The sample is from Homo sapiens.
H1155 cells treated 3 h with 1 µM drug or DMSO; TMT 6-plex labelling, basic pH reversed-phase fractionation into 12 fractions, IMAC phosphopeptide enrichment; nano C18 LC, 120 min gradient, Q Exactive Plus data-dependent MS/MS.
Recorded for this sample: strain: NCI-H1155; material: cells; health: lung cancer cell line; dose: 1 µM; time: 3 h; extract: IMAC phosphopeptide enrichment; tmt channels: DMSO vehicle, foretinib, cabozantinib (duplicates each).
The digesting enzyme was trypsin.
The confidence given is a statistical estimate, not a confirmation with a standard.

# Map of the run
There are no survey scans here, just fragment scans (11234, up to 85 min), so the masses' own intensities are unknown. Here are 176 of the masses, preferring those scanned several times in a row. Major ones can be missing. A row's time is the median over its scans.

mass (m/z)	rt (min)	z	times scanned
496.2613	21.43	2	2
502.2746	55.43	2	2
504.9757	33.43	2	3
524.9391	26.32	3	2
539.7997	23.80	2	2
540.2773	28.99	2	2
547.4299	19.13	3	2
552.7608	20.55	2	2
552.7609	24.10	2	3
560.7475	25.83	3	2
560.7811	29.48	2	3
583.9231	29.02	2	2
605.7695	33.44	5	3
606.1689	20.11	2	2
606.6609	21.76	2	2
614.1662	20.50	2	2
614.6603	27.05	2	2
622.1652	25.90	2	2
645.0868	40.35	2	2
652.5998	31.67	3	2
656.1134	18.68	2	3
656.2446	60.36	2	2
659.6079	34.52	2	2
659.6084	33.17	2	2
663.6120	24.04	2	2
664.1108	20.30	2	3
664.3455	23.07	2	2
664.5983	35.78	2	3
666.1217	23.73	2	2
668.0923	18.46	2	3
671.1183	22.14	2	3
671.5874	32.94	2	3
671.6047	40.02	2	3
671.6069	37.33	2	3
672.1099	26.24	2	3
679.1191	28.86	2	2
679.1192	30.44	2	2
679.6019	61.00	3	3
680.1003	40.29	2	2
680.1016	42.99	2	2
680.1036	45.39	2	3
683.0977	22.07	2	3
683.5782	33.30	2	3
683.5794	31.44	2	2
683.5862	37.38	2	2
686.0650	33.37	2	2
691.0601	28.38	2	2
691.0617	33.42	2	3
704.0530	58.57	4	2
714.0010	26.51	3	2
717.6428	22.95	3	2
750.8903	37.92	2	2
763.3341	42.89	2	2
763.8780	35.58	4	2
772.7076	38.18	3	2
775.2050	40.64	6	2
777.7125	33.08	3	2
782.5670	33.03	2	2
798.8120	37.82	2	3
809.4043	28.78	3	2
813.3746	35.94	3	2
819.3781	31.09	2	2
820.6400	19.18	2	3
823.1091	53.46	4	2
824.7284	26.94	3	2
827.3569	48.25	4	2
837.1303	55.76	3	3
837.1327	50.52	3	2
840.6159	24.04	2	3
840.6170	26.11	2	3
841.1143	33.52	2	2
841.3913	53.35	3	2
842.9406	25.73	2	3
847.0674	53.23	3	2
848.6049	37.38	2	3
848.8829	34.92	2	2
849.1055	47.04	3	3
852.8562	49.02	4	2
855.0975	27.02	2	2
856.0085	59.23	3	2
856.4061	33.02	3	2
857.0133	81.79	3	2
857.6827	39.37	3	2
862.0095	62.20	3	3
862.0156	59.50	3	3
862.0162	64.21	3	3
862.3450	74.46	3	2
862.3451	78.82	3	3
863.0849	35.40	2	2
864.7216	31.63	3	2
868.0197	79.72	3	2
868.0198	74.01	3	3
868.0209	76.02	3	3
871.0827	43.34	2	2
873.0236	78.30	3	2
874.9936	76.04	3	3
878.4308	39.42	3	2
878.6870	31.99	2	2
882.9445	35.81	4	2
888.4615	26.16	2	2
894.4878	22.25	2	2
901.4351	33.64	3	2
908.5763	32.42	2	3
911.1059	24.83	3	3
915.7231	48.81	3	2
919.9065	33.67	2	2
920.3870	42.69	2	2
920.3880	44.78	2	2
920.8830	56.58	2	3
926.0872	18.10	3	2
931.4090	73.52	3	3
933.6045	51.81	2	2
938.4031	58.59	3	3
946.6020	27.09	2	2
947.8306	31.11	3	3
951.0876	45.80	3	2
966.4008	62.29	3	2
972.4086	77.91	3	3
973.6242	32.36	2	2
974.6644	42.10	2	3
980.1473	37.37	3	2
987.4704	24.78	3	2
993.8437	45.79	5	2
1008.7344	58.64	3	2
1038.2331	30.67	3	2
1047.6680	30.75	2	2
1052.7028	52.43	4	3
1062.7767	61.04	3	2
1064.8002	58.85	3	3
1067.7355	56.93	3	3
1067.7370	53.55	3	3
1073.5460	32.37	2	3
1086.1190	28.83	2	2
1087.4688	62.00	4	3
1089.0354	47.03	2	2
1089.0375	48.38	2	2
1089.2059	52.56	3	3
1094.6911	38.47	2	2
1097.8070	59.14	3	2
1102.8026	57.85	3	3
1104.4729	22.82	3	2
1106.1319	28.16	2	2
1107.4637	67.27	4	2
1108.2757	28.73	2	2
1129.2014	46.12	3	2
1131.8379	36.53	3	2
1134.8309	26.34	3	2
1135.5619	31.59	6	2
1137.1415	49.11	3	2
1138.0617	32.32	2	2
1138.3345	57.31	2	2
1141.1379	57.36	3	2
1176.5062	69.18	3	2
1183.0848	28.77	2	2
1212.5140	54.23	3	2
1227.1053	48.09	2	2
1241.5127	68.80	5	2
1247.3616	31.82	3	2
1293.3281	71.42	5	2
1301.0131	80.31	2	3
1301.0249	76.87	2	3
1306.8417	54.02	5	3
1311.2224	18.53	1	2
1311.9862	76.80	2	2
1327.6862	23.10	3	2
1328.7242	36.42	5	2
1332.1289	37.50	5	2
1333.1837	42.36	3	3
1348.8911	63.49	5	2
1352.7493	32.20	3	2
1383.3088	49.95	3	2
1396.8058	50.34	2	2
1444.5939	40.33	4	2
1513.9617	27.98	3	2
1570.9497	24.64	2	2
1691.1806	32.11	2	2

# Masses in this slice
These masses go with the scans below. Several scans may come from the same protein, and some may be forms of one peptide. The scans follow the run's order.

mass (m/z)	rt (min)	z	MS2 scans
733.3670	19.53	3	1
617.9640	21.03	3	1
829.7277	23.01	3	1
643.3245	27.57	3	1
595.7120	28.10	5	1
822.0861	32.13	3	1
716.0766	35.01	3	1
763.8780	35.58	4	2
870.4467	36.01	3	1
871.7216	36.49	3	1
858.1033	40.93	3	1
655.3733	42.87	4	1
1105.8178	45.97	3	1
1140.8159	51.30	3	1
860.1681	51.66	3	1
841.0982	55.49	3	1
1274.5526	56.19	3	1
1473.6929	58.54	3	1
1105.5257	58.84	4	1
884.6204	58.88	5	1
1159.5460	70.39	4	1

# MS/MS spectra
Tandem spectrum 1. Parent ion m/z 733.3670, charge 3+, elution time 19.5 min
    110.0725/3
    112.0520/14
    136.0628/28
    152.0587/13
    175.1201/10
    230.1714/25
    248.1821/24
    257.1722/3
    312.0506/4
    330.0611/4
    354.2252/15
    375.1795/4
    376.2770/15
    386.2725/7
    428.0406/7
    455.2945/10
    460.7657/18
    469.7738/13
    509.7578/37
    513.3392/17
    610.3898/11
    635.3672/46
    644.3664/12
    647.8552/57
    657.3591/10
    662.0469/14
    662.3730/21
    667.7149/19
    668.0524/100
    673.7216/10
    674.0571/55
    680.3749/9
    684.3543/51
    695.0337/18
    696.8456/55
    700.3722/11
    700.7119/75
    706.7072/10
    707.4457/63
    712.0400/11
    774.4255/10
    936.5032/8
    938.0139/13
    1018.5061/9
Assignment: (tmt)-RS(ph)PRPDHPGT(ph)PPHK(tmt) with an M+1 precursor (high, 99%)
Protein: Wee1-like protein kinase (WEE1, P30291)
Assigned peaks: imm. H = 110.0725 | cleaved tag = 230.1714 | y2++ = 257.1722 | y4++ = 354.2252 | y1 = 376.2770 | b1 = 386.2725 | b2-H3PO4 = 455.2945 | b6-H3PO4++ = 460.7657 | b6++ = 509.7578 | y2 = 513.3392 | y3 = 610.3898 | b10-H3PO4++ = 696.8456 | p-H3PO4+++ = 700.3722 | p-H3PO4+++ isotope = 700.7119 | y4 = 707.4457 | b6 = 1018.5061

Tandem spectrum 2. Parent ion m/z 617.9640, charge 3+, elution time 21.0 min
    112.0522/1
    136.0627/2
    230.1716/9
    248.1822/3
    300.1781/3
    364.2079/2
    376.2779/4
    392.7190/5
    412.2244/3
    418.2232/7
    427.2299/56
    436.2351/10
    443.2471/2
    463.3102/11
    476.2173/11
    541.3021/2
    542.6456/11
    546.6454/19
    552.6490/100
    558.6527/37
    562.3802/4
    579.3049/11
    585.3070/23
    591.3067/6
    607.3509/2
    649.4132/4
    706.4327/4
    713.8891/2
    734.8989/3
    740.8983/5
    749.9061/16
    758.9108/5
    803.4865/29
Assignment: (tmt)-GSS(ph)RQGS(ph)PGSVSK(tmt) (low, 60%); or (tmt)-GS(ph)SRQGS(ph)PGSVSK(tmt) (low, 40%)
The doubt is over which residue is modified.
Protein: Insulin-like growth factor 2 mRNA-binding protein 3 (IGF2BP3, O00425)
Assigned peaks (top candidate): cleaved tag = 230.1716 | b4-H3PO4++ = 300.1781 | b5-H3PO4++ = 364.2079 | y1 = 376.2779 | b6-H3PO4++ = 392.7190 | b3-H3PO4 = 443.2471 | y2 = 463.3102 | b7-H3PO4++ = 476.2173 | y3 = 562.3802 | p-H3PO4+++ = 585.3070 | y10-H3PO4++ = 607.3509 | y4 = 649.4132 | y5 = 706.4327 | y6 = 803.4865

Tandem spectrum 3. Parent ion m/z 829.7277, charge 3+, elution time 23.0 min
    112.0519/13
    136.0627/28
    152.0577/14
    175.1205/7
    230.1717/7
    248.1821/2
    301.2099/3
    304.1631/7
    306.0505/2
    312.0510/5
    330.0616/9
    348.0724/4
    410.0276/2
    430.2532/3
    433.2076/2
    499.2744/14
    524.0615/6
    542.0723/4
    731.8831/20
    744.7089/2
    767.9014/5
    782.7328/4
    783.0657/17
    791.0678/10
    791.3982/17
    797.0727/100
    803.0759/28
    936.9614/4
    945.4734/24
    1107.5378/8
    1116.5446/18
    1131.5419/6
Assignment: (tmt)-AES(ph)PEEVAC(cam)RK(tmt)EEEER with an M+1 precursor (fairly high, 90%)
Protein: E3 ubiquitin-protein ligase HUWE1 (HUWE1, Q7Z6Z7)
Assigned peaks: y1 = 175.1205 | cleaved tag = 230.1717 | b1 = 301.2099 | y2 = 304.1631 | b2 = 430.2532 | y3 = 433.2076 | b3-H3PO4 = 499.2744 | y10++ = 767.9014 | y13-NH3++ = 936.9614 | y13++ = 945.4734

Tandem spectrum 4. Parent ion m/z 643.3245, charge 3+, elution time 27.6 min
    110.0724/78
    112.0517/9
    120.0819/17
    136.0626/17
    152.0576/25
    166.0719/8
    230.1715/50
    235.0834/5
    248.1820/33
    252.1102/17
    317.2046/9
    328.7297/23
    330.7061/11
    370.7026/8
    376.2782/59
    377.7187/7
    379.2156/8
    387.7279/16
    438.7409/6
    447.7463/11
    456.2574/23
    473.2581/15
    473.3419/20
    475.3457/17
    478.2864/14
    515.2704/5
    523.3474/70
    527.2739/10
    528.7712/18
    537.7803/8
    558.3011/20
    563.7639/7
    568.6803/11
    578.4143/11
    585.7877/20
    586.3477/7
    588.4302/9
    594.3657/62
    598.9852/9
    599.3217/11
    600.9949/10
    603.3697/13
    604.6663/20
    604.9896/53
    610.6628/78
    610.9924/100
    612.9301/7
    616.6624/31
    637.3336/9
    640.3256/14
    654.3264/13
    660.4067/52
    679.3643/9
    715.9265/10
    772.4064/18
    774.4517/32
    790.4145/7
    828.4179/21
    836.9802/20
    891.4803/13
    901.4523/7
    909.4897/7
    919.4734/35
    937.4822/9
Assignment: (tmt)-SSS(ph)LEGFHNHFK(tmt) (low, 55%); or (tmt)-SS(ph)SLEGFHNHFK(tmt) (low, 40%)
The doubt is over which residue is modified.
Protein: GRB2-associated-binding protein 1 (GAB1, Q13480)
Assigned peaks (top candidate): imm. H = 110.0724 | imm. F = 120.0819 | cleaved tag = 230.1715 | HN internal = 252.1102 | b1 = 317.2046 | y3++ = 330.7061 | y1 = 376.2782 | y4-NH3++ = 379.2156 | y4++ = 387.7279 | y5-NH3++ = 447.7463 | y5++ = 456.2574 | b3-H3PO4 = 473.2581 | y2 = 523.3474 | b8-H3PO4++ = 528.7712 | y7++ = 558.3011 | b9-H3PO4++ = 585.7877 | b4-H3PO4 = 586.3477 | p-H3PO4+++ = 610.6628 | p-H3PO4+++ isotope = 610.9924 | b10-H3PO4++ = 654.3264 | y3 = 660.4067 | y9++ = 679.3643 | b6-H3PO4 = 772.4064 | y4 = 774.4517 | b7-H3PO4 = 919.4734

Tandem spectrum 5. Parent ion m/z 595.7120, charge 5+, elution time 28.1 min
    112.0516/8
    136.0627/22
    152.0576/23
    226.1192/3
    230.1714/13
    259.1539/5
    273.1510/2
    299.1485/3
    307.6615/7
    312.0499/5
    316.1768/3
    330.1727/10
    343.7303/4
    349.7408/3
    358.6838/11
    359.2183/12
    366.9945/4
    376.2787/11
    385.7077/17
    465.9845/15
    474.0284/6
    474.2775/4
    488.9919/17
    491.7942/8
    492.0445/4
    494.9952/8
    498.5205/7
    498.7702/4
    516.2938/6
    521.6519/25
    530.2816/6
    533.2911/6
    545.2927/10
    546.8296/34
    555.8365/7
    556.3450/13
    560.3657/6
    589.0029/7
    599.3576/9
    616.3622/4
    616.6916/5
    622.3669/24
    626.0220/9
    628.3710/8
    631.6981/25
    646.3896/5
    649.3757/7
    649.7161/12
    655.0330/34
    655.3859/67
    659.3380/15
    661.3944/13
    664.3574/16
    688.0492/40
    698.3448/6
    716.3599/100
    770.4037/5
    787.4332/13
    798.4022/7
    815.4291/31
Assignment: (tmt)-EWNGVVS(ph)ESDS(ph)PVK(tmt)RPGRK(tmt) (low, 40%); or (tmt)-EWNGVVSES(ph)DS(ph)PVK(tmt)RPGRK(tmt) (very low, 30%); or (tmt)-EWNGVVS(ph)ES(ph)DSPVK(tmt)RPGRK(tmt) (very low, 25%)
The doubt is over which residue is modified.
Protein: DNA ligase 1 (LIG1, P18858)
Assigned peaks (top candidate): cleaved tag = 230.1714 | y4++ = 343.7303 | b1 = 359.2183 | y1 = 376.2787 | y8+++ = 465.9845 | y9+++ = 521.6519 | b2 = 545.2927 | y11+++ = 589.0029 | b3 = 659.3380 | b4-H2O = 698.3448 | b4 = 716.3599 | a5 = 787.4332 | b5-NH3 = 798.4022 | b5 = 815.4291

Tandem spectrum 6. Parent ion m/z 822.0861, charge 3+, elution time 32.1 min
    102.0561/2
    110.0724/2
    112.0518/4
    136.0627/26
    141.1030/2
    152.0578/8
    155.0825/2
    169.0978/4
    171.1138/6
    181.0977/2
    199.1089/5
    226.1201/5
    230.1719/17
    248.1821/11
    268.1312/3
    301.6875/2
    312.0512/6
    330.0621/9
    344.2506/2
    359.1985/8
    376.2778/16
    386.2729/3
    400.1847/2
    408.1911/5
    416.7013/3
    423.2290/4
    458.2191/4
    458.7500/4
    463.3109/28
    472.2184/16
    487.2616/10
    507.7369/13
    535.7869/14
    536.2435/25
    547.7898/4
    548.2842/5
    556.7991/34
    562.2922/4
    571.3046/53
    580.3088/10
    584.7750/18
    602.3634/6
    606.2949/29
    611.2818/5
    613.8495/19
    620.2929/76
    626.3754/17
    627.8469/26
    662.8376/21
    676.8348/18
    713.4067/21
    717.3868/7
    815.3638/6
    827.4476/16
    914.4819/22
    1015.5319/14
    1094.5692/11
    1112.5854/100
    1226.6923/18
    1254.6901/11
Assignment: (tmt)-RFS(ph)DQAGPAIPTSNSYSK(tmt) (high, 99%)
Protein: Isoform 13 of Serine/threonine-protein kinase MARK2 (MARK2, Q7KZI7-13)
Assigned peaks: PA-CO internal = 141.1030 | GP internal = 155.0825 | PA internal = 169.0978 | PT-CO internal = 171.1138 | PT-H2O internal = 181.0977 | PT internal = 199.1089 | AGP internal = 226.1201 | cleaved tag = 230.1719 | b3-H3PO4++ = 301.6875 | b4-H3PO4++ = 359.1985 | y1 = 376.2778 | b1 = 386.2729 | PTSN internal = 400.1847 | b4++ = 408.1911 | b5-H3PO4++ = 423.2290 | b6-H3PO4++ = 458.7500 | y2 = 463.3109 | b5++ = 472.2184 | b7-H3PO4++ = 487.2616 | b6++ = 507.7369 | b8-H3PO4++ = 535.7869 | b7++ = 536.2435 | y8-H2O++ = 547.7898 | y8-NH3++ = 548.2842 | y8++ = 556.7991 | b9-H3PO4++ = 571.3046 | b8++ = 584.7750 | b3-H3PO4 = 602.3634 | b9-H2O++ = 611.2818 | b9++ = 620.2929 | y3 = 626.3754 | b10-H3PO4++ = 627.8469 | b10++ = 676.8348 | y4 = 713.4067 | b4-H3PO4 = 717.3868 | b4 = 815.3638 | y5 = 827.4476 | y6 = 914.4819 | y7 = 1015.5319 | y8-H2O = 1094.5692 | y8 = 1112.5854 | b10-H3PO4 = 1254.6901

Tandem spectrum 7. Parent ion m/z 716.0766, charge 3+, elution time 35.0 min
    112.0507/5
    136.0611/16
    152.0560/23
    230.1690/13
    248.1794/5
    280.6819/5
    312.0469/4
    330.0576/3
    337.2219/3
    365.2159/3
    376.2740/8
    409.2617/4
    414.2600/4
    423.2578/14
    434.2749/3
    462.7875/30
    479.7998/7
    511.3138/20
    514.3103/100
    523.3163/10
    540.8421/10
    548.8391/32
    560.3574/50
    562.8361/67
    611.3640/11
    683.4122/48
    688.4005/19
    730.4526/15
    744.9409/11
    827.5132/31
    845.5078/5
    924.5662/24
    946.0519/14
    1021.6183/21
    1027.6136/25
Assignment: (tmt)-EK(tmt)ELS(ph)PPPGLPSK(tmt) (high, 99%)
Protein: Kinesin-like protein KIF21A (KIF21A, Q7Z4S6)
Assigned peaks: cleaved tag = 230.1690 | y3++ = 280.6819 | y4++ = 337.2219 | PPGL internal = 365.2159 | y1 = 376.2740 | y6++ = 414.2600 | b3++ = 423.2578 | y7++ = 462.7875 | b4++ = 479.7998 | y8++ = 511.3138 | b5-H3PO4++ = 514.3103 | y3 = 560.3574 | b6-H3PO4++ = 562.8361 | b7-H3PO4++ = 611.3640 | p-H3PO4+++ = 683.4122 | b9-H3PO4++ = 688.4005 | b10-H3PO4++ = 744.9409 | y6 = 827.5132 | b3 = 845.5078 | y7 = 924.5662 | y8 = 1021.6183 | b5-H3PO4 = 1027.6136

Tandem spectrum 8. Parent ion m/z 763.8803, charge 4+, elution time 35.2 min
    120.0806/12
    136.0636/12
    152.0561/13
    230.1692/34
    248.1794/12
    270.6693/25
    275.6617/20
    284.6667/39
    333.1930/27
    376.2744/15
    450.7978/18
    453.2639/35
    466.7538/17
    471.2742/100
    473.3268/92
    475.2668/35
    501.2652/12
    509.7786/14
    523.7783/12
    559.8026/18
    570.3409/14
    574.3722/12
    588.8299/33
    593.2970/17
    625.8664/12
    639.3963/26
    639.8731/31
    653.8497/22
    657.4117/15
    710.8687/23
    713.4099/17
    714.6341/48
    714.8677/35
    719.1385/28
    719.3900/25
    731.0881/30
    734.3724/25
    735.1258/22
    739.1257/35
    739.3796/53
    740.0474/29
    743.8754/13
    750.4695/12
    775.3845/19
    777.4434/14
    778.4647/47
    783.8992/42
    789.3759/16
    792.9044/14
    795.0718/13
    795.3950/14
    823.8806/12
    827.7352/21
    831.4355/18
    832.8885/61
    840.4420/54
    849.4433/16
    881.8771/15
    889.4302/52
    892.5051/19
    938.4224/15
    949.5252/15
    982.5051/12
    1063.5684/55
Assignment: (tmt)-GPSPPLNGNILSC(cam)SPDRRS(ph)PS(ph)PK(tmt) with an M+1 precursor (low, 45%); or (tmt)-GPSPPLNGNILSC(cam)S(ph)PDRRS(ph)PSPK(tmt) with an M+1 precursor (low, 40%); or (tmt)-GPSPPLNGNILSC(cam)S(ph)PDRRSPS(ph)PK(tmt) with an M+1 precursor (very low, 10%)
The doubt is over which residue is modified.
Protein: Microtubule-associated protein 1A (MAP1A, P78559)
Assigned peaks (top candidate): cleaved tag = 230.1692 | y1 = 376.2744 | b3-H2O = 453.2639 | b3 = 471.2742 | y2 = 473.3268 | y7-H3PO4++ = 559.8026 | y4-H3PO4 = 639.3963 | p-H3PO4++++ = 739.1257 | p-H3PO4++++ isotope = 739.3796 | a6 = 750.4695 | b6 = 778.4647 | y11-H3PO4++ = 789.3759 | y12-H3PO4++ = 832.8885 | y12++ = 881.8771 | y13-H3PO4++ = 889.4302 | b7 = 892.5051 | y13++ = 938.4224 | b8 = 949.5252 | b9 = 1063.5684

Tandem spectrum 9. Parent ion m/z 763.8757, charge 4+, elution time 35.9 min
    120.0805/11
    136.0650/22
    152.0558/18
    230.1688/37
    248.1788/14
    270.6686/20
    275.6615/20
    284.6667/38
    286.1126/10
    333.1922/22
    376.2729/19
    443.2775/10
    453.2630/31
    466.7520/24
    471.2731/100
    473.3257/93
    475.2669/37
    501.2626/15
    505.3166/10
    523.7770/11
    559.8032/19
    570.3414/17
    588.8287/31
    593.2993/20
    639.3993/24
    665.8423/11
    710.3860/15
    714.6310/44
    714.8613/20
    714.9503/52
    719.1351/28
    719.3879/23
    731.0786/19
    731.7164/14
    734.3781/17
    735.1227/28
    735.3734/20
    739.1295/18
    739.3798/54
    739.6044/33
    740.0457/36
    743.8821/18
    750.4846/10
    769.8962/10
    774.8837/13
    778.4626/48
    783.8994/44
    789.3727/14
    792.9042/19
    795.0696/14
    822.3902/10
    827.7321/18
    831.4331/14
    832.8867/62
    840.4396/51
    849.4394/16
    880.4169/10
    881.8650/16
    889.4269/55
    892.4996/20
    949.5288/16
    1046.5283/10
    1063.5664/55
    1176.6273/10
Assignment: (tmt)-GPSPPLNGNILSC(cam)SPDRRS(ph)PS(ph)PK(tmt) with an M+1 precursor (high, 98%)
Protein: Microtubule-associated protein 1A (MAP1A, P78559)
Assigned peaks: cleaved tag = 230.1688 | NGN internal = 286.1126 | y1 = 376.2729 | a3 = 443.2775 | b3-H2O = 453.2630 | b3 = 471.2731 | y2 = 473.3257 | y7-H3PO4++ = 559.8032 | PPLNGN internal = 593.2993 | y4-H3PO4 = 639.3993 | y9-H3PO4++ = 665.8423 | p-H3PO4++++ = 739.1295 | p-H3PO4++++ isotope = 739.3798 | b6 = 778.4626 | y11-H3PO4++ = 789.3727 | y12-H3PO4++ = 832.8867 | y12++ = 881.8650 | y13-H3PO4++ = 889.4269 | b7 = 892.4996 | b8 = 949.5288 | b9-NH3 = 1046.5283 | b9 = 1063.5664

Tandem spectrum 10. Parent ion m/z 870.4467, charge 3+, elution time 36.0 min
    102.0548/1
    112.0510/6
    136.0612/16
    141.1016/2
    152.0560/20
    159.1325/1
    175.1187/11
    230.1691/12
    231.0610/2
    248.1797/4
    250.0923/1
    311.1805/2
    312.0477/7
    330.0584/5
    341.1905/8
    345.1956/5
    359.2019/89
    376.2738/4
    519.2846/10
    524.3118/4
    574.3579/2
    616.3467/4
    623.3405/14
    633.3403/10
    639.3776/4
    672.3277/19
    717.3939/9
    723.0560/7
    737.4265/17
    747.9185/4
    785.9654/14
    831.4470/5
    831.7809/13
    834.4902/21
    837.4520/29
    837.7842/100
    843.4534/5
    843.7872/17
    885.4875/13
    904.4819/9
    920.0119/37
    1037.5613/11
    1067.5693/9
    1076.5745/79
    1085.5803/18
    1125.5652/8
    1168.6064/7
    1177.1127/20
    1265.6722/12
Assignment: (tmt)-DGK(tmt)YDLDFK(tmt)S(ph)PTDPSR with an M+1 precursor (fairly high, 85%)
Protein: Gamma-enolase (ENO2, P09104)
Assigned peaks: y1 = 175.1187 | cleaved tag = 230.1691 | y3-H2O = 341.1905 | b1 = 345.1956 | y3 = 359.2019 | b5++ = 519.2846 | y9-H3PO4++ = 623.3405 | b7++ = 633.3403 | y6 = 672.3277 | p-H3PO4+++ = 837.4520 | p-H3PO4+++ isotope = 837.7842 | b10-H3PO4++ = 920.0119 | b5 = 1037.5613 | b13-H3PO4++ = 1076.5745 | b13++ = 1125.5652 | b15-H3PO4++ = 1168.6064 | b7 = 1265.6722

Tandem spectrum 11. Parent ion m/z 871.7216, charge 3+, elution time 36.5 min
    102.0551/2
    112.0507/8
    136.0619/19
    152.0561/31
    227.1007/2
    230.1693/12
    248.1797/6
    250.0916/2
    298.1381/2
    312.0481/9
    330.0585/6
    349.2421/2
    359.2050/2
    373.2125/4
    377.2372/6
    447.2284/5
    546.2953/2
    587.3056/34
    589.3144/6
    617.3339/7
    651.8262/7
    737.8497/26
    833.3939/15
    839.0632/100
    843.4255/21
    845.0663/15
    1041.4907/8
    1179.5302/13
Assignment: (tmt)-FPDRLAEDEGDS(ph)EPEAVGQSR (high, 99%)
Protein: Tyrosine-protein kinase BAZ1B (BAZ1B, Q9UIG0)
Assigned peaks: imm. E = 102.0551 | EP internal = 227.1007 | cleaved tag = 230.1693 | PEA internal = 298.1381 | a1 = 349.2421 | b4++ = 373.2125 | b1 = 377.2372 | y4 = 447.2284 | y5 = 546.2953 | b8++ = 587.3056 | b3 = 589.3144 | y6 = 617.3339 | b9++ = 651.8262 | b11++ = 737.8497 | p-H3PO4+++ = 839.0632 | y8 = 843.4255 | y10-H3PO4 = 1041.4907

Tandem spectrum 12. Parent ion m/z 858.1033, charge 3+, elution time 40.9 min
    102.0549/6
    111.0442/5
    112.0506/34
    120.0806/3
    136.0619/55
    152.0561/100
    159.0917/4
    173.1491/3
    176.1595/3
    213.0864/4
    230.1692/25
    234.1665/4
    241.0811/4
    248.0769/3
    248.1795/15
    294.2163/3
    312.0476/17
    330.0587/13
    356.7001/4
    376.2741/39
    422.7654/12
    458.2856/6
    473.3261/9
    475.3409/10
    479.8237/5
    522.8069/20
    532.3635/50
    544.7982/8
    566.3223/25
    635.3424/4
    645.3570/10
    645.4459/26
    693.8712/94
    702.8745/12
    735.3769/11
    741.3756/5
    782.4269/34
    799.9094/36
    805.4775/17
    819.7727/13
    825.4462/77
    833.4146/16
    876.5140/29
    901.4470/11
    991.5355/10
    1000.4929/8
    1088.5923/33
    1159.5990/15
Assignment: (tmt)-K(tmt)QEAESWS(ph)PDAC(cam)LGVK(tmt) (high, 98%)
Protein: Rab5 GDP/GTP exchange factor (RABGEF1, Q9UJ41)
Assigned peaks: imm. E = 102.0549 | imm. W = 159.0917 | PD internal = 213.0864 | cleaved tag = 230.1692 | b1++ = 294.2163 | y1 = 376.2741 | b3++ = 422.7654 | b4++ = 458.2856 | y2 = 475.3409 | b5++ = 522.8069 | y3 = 532.3635 | y8++ = 544.7982 | b6++ = 566.3223 | y4 = 645.4459 | b8-H3PO4++ = 693.8712 | b10-H3PO4++ = 799.9094 | y5 = 805.4775 | p-H3PO4+++ = 825.4462 | y6 = 876.5140 | y7 = 991.5355 | b14-H3PO4++ = 1000.4929 | y8 = 1088.5923

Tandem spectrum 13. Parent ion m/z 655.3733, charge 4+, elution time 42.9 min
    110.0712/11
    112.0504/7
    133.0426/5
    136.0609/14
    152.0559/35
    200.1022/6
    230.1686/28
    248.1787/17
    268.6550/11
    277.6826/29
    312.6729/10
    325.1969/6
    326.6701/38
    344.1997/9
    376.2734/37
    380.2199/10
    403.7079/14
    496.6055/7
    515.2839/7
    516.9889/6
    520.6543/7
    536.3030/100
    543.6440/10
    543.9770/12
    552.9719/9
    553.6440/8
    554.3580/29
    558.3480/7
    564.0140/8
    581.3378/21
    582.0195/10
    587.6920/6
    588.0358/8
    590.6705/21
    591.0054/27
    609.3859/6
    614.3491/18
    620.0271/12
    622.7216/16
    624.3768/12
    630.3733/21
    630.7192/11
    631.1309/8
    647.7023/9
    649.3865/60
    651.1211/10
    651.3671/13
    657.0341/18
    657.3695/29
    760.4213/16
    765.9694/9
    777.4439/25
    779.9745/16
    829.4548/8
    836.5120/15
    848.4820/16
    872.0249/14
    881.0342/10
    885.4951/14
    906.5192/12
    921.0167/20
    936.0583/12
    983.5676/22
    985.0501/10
Assignment: (tmt)-VRS(ph)PGPK(tmt)PEGLLAQLC(cam)K(tmt) with an M+1 precursor (high, 99%)
Protein: Centrosome-associated protein 350 (CEP350, Q5VT06)
Assigned peaks: imm. C(cam) = 133.0426 | AQ internal = 200.1022 | cleaved tag = 230.1686 | y2++ = 268.6550 | b3-H3PO4++ = 277.6826 | y3++ = 325.1969 | b3++ = 326.6701 | y1 = 376.2734 | b5++ = 403.7079 | b10+++ = 515.2839 | y2 = 536.3030 | b11+++ = 552.9719 | b3-H3PO4 = 554.3580 | b12+++ = 590.6705 | b12+++ isotope = 591.0054 | PGPK(tmt) internal = 609.3859 | b13+++ = 614.3491 | y3 = 649.3865 | b14+++ = 657.0341 | b14+++ isotope = 657.3695 | y4-NH3 = 760.4213 | y4 = 777.4439 | b11-H3PO4++ = 779.9745 | b12-H3PO4++ = 836.5120 | y5 = 848.4820 | b13-H3PO4++ = 872.0249 | b12++ = 885.4951 | b13++ = 921.0167 | b14-H3PO4++ = 936.0583 | y14++ = 983.5676 | b14++ = 985.0501

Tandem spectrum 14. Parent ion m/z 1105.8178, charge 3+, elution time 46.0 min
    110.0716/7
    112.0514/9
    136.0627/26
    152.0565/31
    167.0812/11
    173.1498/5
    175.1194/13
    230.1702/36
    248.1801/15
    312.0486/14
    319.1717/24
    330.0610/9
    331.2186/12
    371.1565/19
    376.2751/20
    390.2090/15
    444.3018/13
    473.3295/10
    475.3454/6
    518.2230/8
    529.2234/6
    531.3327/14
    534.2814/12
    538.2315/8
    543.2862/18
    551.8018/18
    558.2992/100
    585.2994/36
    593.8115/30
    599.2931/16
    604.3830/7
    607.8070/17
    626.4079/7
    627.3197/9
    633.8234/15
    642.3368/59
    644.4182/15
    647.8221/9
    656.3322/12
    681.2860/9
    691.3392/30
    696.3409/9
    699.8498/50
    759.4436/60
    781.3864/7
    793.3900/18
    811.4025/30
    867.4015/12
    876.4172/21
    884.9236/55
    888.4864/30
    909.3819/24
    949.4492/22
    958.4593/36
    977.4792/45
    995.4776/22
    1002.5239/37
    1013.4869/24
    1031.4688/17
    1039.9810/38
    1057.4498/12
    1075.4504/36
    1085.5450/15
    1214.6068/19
Assignment: (tmt)-TISIDENM(ox)EPSPTGDFYPS(ph)PSS(ph)PAAGSR (fairly high, 95%)
Protein: Nuclear factor 1 B-type (NFIB, O00712)
Assigned peaks: y1 = 175.1194 | cleaved tag = 230.1702 | y3 = 319.1717 | b1 = 331.2186 | PTGD internal = 371.1565 | y4 = 390.2090 | b2 = 444.3018 | PTGDF internal = 518.2230 | b3 = 531.3327 | y11-H3PO4++ = 538.2315 | y6 = 558.2992 | b4-H2O = 626.4079 | y7-H3PO4 = 627.3197 | b4 = 644.4182 | PTGDFY internal = 681.2860 | b5 = 759.4436 | y9-H3PO4 = 811.4025 | b6 = 888.4864 | y9 = 909.3819 | b7 = 1002.5239 | y11-H3PO4 = 1075.4504 | b9-CH4SO = 1214.6068

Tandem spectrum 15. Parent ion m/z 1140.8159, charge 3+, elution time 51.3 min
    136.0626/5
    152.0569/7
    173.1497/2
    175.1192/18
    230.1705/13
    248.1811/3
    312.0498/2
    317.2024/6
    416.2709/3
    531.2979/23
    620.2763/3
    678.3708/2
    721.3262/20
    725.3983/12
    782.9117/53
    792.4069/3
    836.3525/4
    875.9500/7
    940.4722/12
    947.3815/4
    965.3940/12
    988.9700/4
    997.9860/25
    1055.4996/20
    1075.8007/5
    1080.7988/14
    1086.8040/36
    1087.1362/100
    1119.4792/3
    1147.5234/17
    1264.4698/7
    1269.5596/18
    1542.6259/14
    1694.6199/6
Assignment: (tmt)-SVDFNNWK(tmt)DWEDDSDEDM(ox)S(ph)NFDR (medium, 65%); or (tmt)-SVDFNNWK(tmt)DWEDDS(ph)DEDM(ox)SNFDR (very low, 35%)
The doubt is over which residue is modified.
Protein: Prostaglandin E synthase 3 (PTGES3, Q15185)
Assigned peaks (top candidate): y1 = 175.1192 | cleaved tag = 230.1705 | b1 = 317.2024 | b2 = 416.2709 | b3 = 531.2979 | y5-H3PO4 = 620.2763 | b4 = 678.3708 | b8++ = 725.3983 | b9++ = 782.9117 | b5 = 792.4069 | b10++ = 875.9500 | b11++ = 940.4722 | b12++ = 997.9860 | b13++ = 1055.4996 | p-CH4SO+++ = 1119.4792 | b15-H2O++ = 1147.5234 | b17-H2O++ = 1269.5596

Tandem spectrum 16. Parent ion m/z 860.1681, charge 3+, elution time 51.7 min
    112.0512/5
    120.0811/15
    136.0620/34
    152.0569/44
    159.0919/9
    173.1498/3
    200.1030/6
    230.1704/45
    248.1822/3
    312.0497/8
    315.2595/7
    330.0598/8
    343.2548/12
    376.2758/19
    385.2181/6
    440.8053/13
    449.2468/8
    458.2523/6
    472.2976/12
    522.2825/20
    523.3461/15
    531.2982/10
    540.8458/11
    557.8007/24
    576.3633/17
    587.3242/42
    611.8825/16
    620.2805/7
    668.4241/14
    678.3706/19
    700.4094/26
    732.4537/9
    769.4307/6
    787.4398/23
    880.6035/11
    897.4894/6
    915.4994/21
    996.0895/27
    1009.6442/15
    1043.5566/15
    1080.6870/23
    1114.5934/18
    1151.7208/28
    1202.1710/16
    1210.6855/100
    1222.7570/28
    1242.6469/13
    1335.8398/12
Assignment: (tmt)-IEDLSQQAQLAAAEK(tmt)FK(tmt) with an M+1 precursor (fairly high, 90%)
Assigned peaks: imm. F = 120.0811 | QA internal = 200.1030 | cleaved tag = 230.1704 | a1 = 315.2595 | b1 = 343.2548 | y1 = 376.2758 | y3++ = 440.8053 | b2 = 472.2976 | y2 = 523.3461 | y5++ = 540.8458 | y6++ = 576.3633 | b3 = 587.3242 | y7++ = 611.8825 | y8++ = 668.4241 | b4 = 700.4094 | y9++ = 732.4537 | b5-H2O = 769.4307 | b5 = 787.4398 | y3 = 880.6035 | b6-H2O = 897.4894 | b6 = 915.4994 | y14++ = 996.0895 | y4 = 1009.6442 | b7 = 1043.5566 | y5 = 1080.6870 | b8 = 1114.5934 | y6 = 1151.7208 | y7 = 1222.7570 | b9 = 1242.6469 | y8 = 1335.8398

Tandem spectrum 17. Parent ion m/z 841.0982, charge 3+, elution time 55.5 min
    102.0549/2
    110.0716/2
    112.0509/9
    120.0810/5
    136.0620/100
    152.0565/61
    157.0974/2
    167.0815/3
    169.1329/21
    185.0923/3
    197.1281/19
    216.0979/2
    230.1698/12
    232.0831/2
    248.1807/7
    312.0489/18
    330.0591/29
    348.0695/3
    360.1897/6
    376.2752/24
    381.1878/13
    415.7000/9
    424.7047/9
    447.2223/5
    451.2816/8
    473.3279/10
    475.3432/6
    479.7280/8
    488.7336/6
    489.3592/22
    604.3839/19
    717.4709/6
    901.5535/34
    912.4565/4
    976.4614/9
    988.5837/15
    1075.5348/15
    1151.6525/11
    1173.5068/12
Assignment: (tmt)-S(ph)LSM(ox)DSQVPVYSPSIDLK(tmt) with an M+1 precursor (low, 45%); or (tmt)-SLS(ph)M(ox)DSQVPVYSPSIDLK(tmt) with an M+1 precursor (very low, 30%); or (tmt)-SLSM(ox)DS(ph)QVPVYSPSIDLK(tmt) with an M+1 precursor (very low, 20%)
The doubt is over which residue is modified.
Protein: Zinc finger and BTB domain-containing protein 21 (ZBTB21, Q9ULJ3)
Assigned peaks (top candidate): cleaved tag = 230.1698 | PVY internal = 360.1897 | y1 = 376.2752 | PVYS internal = 447.2223 | y6++ = 451.2816 | y2 = 489.3592 | y3 = 604.3839 | y4 = 717.4709 | y6 = 901.5535 | b7-H3PO4 = 976.4614 | y7 = 988.5837 | b8-H3PO4 = 1075.5348 | y8 = 1151.6525 | b8 = 1173.5068

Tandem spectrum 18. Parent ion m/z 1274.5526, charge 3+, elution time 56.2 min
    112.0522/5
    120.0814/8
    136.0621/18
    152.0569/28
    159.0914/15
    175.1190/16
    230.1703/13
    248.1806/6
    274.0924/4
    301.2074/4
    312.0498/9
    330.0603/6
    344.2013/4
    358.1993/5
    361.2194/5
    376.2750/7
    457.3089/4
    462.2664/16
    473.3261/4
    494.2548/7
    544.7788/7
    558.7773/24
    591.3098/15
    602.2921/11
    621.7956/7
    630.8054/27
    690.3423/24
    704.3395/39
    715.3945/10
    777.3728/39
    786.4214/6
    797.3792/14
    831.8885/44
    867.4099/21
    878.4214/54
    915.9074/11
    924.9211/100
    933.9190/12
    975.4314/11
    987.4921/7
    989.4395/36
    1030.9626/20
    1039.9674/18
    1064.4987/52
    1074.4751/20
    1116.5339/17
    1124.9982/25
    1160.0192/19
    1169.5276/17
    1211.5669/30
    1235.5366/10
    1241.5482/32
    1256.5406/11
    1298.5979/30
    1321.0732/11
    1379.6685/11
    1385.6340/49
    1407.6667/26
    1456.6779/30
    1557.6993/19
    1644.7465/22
Assignment: (tmt)-AREEASNESGFWS(ph)ADETSTASSFWTGEETSVR with an M+1 precursor (high, 98%)
Protein: G-protein coupled receptor-associated sorting protein 2 (GPRASP2, Q96D09)
Assigned peaks: imm. F = 120.0814 | imm. W = 159.0914 | y1 = 175.1190 | cleaved tag = 230.1703 | b1 = 301.2074 | b4++ = 358.1993 | y3 = 361.2194 | b2 = 457.3089 | y4 = 462.2664 | b7++ = 494.2548 | b8++ = 558.7773 | y5 = 591.3098 | b9++ = 602.2921 | b10-H2O++ = 621.7956 | b10++ = 630.8054 | b11++ = 704.3395 | b4 = 715.3945 | y7 = 777.3728 | b5 = 786.4214 | b12++ = 797.3792 | b13-H3PO4++ = 831.8885 | b14-H3PO4++ = 867.4099 | y8 = 878.4214 | b15-H3PO4++ = 924.9211 | b16-H3PO4++ = 989.4395 | y19++ = 1030.9626 | b17-H3PO4++ = 1039.9674 | y9 = 1064.4987 | b20-H3PO4++ = 1169.5276 | y10 = 1211.5669 | p-H3PO4+++ = 1241.5482 | y11 = 1298.5979 | a11 = 1379.6685 | y12 = 1385.6340 | b11 = 1407.6667 | y13 = 1456.6779 | y14 = 1557.6993 | y15 = 1644.7465

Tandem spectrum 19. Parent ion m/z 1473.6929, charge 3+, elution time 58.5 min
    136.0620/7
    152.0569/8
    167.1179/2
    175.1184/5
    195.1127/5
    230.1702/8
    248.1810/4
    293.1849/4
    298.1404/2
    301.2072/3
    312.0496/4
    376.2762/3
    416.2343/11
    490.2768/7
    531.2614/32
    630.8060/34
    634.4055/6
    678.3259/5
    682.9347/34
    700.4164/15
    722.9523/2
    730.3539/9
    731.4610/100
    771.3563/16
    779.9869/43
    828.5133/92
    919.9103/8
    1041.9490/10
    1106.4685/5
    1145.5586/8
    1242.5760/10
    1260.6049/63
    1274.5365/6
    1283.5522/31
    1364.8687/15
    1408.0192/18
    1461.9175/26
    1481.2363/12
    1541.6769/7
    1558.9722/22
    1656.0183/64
Assignment: (tmt)-ADDFPVRDDPS(ph)DVT(ph)DEDEGPAEPPPPPK(tmt)LPLPAFR with an M+2 precursor (fairly high, 90%)
Protein: Rab-like protein 6 (RABL6, Q3YEC7)
Assigned peaks: PP-CO internal = 167.1179 | y1 = 175.1184 | PP internal = 195.1127 | cleaved tag = 230.1702 | PAE internal = 298.1404 | b1 = 301.2072 | b2 = 416.2343 | y4 = 490.2768 | b3 = 531.2614 | b9++ = 630.8060 | y9++ = 634.4055 | b4 = 678.3259 | y10++ = 682.9347 | y6 = 700.4164 | y11-NH3++ = 722.9523 | y11++ = 731.4610 | b12-H3PO4++ = 771.3563 | y12++ = 779.9869 | y13++ = 828.5133 | b9 = 1260.6049 | y10 = 1364.8687 | y11 = 1461.9175 | y12 = 1558.9722 | y13 = 1656.0183

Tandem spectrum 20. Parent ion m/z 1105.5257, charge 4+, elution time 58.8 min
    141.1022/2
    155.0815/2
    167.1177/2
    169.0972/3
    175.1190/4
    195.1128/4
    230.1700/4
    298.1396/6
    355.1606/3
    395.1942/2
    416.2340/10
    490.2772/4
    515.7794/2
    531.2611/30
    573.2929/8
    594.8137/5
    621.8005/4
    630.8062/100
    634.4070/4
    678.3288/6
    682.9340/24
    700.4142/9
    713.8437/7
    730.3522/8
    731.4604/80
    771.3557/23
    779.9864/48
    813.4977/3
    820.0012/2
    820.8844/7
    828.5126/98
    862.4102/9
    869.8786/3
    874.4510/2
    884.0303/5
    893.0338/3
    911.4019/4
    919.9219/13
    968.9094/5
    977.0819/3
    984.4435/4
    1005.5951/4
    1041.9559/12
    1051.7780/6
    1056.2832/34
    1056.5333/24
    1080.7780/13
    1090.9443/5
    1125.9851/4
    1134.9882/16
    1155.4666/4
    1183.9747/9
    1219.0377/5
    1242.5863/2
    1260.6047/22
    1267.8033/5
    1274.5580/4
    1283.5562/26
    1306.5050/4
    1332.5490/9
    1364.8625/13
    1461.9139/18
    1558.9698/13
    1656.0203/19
Assignment: (tmt)-ADDFPVRDDPS(ph)DVT(ph)DEDEGPAEPPPPPK(tmt)LPLPAFR with an M+2 precursor (high, 99%)
Protein: Rab-like protein 6 (RABL6, Q3YEC7)
Assigned peaks: PA-CO internal = 141.1022 | GP internal = 155.0815 | PP-CO internal = 167.1177 | PA internal = 169.0972 | y1 = 175.1190 | PP internal = 195.1128 | cleaved tag = 230.1700 | PAE internal = 298.1396 | EGPA internal = 355.1606 | PAEP internal = 395.1942 | b2 = 416.2340 | y4 = 490.2772 | b7++ = 515.7794 | b3 = 531.2611 | b8++ = 573.2929 | b9-H2O++ = 621.8005 | b9++ = 630.8062 | y9++ = 634.4070 | b4 = 678.3288 | y10++ = 682.9340 | y6 = 700.4142 | b11-H3PO4++ = 713.8437 | y11++ = 731.4604 | b12-H3PO4++ = 771.3557 | y12++ = 779.9864 | y7 = 813.4977 | y13-NH3++ = 820.0012 | b13-H3PO4++ = 820.8844 | y13++ = 828.5126 | b13++ = 869.8786 | b6 = 874.4510 | y14-H2O++ = 884.0303 | y14++ = 893.0338 | b14-H3PO4++ = 911.4019 | b15-H3PO4++ = 968.9094 | y16++ = 977.0819 | y17++ = 1005.5951 | b17-H3PO4++ = 1090.9443 | b18-H3PO4++ = 1155.4666 | b19-H3PO4++ = 1183.9747 | b9-H2O = 1242.5863 | b9 = 1260.6047 | y9 = 1267.8033 | b22-H3PO4++ = 1332.5490 | y10 = 1364.8625 | y11 = 1461.9139 | y12 = 1558.9698 | y13 = 1656.0203

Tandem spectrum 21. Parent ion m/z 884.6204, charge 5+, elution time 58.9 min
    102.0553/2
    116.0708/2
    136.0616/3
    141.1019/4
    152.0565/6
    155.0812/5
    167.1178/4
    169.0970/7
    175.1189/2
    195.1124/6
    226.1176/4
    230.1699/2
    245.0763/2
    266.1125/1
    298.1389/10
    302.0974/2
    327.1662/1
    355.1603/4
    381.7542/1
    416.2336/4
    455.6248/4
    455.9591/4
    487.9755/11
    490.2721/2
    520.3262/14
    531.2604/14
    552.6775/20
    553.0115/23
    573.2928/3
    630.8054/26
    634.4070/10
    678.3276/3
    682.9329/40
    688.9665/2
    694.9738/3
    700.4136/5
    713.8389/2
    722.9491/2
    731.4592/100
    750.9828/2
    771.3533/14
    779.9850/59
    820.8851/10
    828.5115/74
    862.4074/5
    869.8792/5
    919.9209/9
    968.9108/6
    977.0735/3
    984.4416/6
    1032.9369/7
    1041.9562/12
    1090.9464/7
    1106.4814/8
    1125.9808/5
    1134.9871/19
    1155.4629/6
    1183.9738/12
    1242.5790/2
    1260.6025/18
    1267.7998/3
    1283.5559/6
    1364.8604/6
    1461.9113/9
Assignment: (tmt)-ADDFPVRDDPS(ph)DVT(ph)DEDEGPAEPPPPPK(tmt)LPLPAFR with an M+2 precursor (high, 99%)
Protein: Rab-like protein 6 (RABL6, Q3YEC7)
Assigned peaks: imm. E = 102.0553 | PA-CO internal = 141.1019 | GP internal = 155.0812 | PP-CO internal = 167.1178 | PA internal = 169.0970 | y1 = 175.1189 | PP internal = 195.1124 | GPA internal = 226.1176 | cleaved tag = 230.1699 | DE internal = 245.0763 | PAE internal = 298.1389 | DEG internal = 302.0974 | EGPA internal = 355.1603 | b2 = 416.2336 | y10+++ = 455.6248 | y10+++ isotope = 455.9591 | y11+++ = 487.9755 | y4 = 490.2721 | y12+++ = 520.3262 | b3 = 531.2604 | y13+++ = 552.6775 | y13+++ isotope = 553.0115 | b8++ = 573.2928 | b9++ = 630.8054 | y9++ = 634.4070 | b4 = 678.3276 | y10++ = 682.9329 | y6 = 700.4136 | b11-H3PO4++ = 713.8389 | y11-NH3++ = 722.9491 | y11++ = 731.4592 | b12-H3PO4++ = 771.3533 | y12++ = 779.9850 | b13-H3PO4++ = 820.8851 | y13++ = 828.5115 | b13++ = 869.8792 | b15-H3PO4++ = 968.9108 | y16++ = 977.0735 | b17-H3PO4++ = 1090.9464 | b18-H3PO4++ = 1155.4629 | b19-H3PO4++ = 1183.9738 | b9 = 1260.6025 | y9 = 1267.7998 | y10 = 1364.8604 | y11 = 1461.9113

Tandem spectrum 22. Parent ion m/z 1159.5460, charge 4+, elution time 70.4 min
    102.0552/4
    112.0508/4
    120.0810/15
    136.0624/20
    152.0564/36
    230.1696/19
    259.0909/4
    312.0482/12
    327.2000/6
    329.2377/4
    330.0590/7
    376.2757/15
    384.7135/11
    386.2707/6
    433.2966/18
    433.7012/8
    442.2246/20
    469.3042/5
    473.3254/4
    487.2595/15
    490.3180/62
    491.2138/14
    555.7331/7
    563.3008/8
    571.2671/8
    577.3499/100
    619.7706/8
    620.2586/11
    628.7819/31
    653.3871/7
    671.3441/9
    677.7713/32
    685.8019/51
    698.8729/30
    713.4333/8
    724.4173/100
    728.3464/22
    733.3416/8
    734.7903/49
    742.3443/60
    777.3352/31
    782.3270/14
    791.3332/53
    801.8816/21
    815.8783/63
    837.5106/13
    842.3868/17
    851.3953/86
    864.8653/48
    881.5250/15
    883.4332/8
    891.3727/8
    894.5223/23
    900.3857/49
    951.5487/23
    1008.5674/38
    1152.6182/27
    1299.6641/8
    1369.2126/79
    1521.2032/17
Assignment: (tmt)-RT(ph)PSDDEEDNLFAPPK(tmt)LTDEDFS(ph)PFGSGGGLFSGGK(tmt) with an M+1 precursor (low, 60%); or (tmt)-RTPS(ph)DDEEDNLFAPPK(tmt)LTDEDFS(ph)PFGSGGGLFSGGK(tmt) with an M+1 precursor (very low, 30%)
The doubt is over which residue is modified.
Protein: WASH complex subunit 2A (WASHC2A, Q641Q2) (or a close relative)
Assigned peaks (top candidate): imm. E = 102.0552 | imm. F = 120.0810 | cleaved tag = 230.1696 | EE internal = 259.0909 | b4-H3PO4++ = 327.2000 | y1 = 376.2757 | b5-H3PO4++ = 384.7135 | b1 = 386.2707 | y2 = 433.2966 | b5++ = 433.7012 | b6-H3PO4++ = 442.2246 | b2-H3PO4 = 469.3042 | y3 = 490.3180 | b6++ = 491.2138 | b7++ = 555.7331 | b8-H3PO4++ = 571.2671 | y4 = 577.3499 | b8++ = 620.2586 | b9-H3PO4++ = 628.7819 | b4-H3PO4 = 653.3871 | b9++ = 677.7713 | b10-H3PO4++ = 685.8019 | y13++ = 698.8729 | y5 = 724.4173 | b10++ = 734.7903 | b11-H3PO4++ = 742.3443 | b11-H2O++ = 782.3270 | b11++ = 791.3332 | b12-H3PO4++ = 815.8783 | b13-H3PO4++ = 851.3953 | b12++ = 864.8653 | PPK(tmt)LTD internal = 881.5250 | b13-H2O++ = 891.3727 | y7 = 894.5223 | b13++ = 900.3857 | y8 = 951.5487 | y9 = 1008.5674 | y11 = 1152.6182 | y23-H3PO4++ = 1369.2126

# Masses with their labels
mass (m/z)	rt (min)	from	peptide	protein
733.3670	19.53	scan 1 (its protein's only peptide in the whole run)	(tmt)-RS(ph)PRPDHPGT(ph)PPHK(tmt) with an M+1 precursor	WEE1 (rests on one peptide)
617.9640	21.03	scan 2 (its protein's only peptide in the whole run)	(tmt)-GSS(ph)RQGS(ph)PGSVSK(tmt) (site uncertain)	IGF2BP3 (rests on one peptide)
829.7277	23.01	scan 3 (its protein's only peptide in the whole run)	(tmt)-AES(ph)PEEVAC(cam)RK(tmt)EEEER with an M+1 precursor	HUWE1 (rests on one peptide)
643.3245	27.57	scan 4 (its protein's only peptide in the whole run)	(tmt)-SSS(ph)LEGFHNHFK(tmt) (site uncertain)	GAB1 (rests on one peptide)
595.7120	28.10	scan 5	(tmt)-EWNGVVS(ph)ESDS(ph)PVK(tmt)RPGRK(tmt) (site uncertain)	LIG1
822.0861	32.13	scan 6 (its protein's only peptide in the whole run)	(tmt)-RFS(ph)DQAGPAIPTSNSYSK(tmt)	MARK2 (rests on one peptide)
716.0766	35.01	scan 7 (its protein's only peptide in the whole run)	(tmt)-EK(tmt)ELS(ph)PPPGLPSK(tmt)	KIF21A (rests on one peptide)
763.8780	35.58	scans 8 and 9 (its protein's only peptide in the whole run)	(tmt)-GPSPPLNGNILSC(cam)SPDRRS(ph)PS(ph)PK(tmt) with an M+1 precursor	MAP1A (rests on one peptide)
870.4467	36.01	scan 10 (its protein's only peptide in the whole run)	(tmt)-DGK(tmt)YDLDFK(tmt)S(ph)PTDPSR with an M+1 precursor	ENO2 (rests on one peptide)
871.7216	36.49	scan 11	(tmt)-FPDRLAEDEGDS(ph)EPEAVGQSR	BAZ1B
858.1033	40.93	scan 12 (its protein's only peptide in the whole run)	(tmt)-K(tmt)QEAESWS(ph)PDAC(cam)LGVK(tmt)	RABGEF1 (rests on one peptide)
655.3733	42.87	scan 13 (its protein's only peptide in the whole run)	(tmt)-VRS(ph)PGPK(tmt)PEGLLAQLC(cam)K(tmt) with an M+1 precursor	CEP350 (rests on one peptide)
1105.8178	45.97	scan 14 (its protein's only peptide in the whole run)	(tmt)-TISIDENM(ox)EPSPTGDFYPS(ph)PSS(ph)PAAGSR	NFIB (rests on one peptide)
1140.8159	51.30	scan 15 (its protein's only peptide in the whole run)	(tmt)-SVDFNNWK(tmt)DWEDDSDEDM(ox)S(ph)NFDR (site uncertain)	PTGES3 (rests on one peptide)
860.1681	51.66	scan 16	(tmt)-IEDLSQQAQLAAAEK(tmt)FK(tmt) with an M+1 precursor	-
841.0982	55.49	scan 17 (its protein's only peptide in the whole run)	(tmt)-S(ph)LSM(ox)DSQVPVYSPSIDLK(tmt) with an M+1 precursor (site uncertain)	ZBTB21 (rests on one peptide)
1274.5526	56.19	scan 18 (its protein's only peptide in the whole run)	(tmt)-AREEASNESGFWS(ph)ADETSTASSFWTGEETSVR with an M+1 precursor	GPRASP2 (rests on one peptide)
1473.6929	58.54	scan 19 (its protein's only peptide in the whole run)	(tmt)-ADDFPVRDDPS(ph)DVT(ph)DEDEGPAEPPPPPK(tmt)LPLPAFR with an M+2 precursor	RABL6 (rests on one peptide)
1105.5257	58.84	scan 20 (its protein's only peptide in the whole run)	(tmt)-ADDFPVRDDPS(ph)DVT(ph)DEDEGPAEPPPPPK(tmt)LPLPAFR with an M+2 precursor	RABL6 (rests on one peptide)
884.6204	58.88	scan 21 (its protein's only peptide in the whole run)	(tmt)-ADDFPVRDDPS(ph)DVT(ph)DEDEGPAEPPPPPK(tmt)LPLPAFR with an M+2 precursor	RABL6 (rests on one peptide)
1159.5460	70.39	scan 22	(tmt)-RT(ph)PSDDEEDNLFAPPK(tmt)LTDEDFS(ph)PFGSGGGLFSGGK(tmt) with an M+1 precursor (site uncertain)	WASHC2A (or a close relative)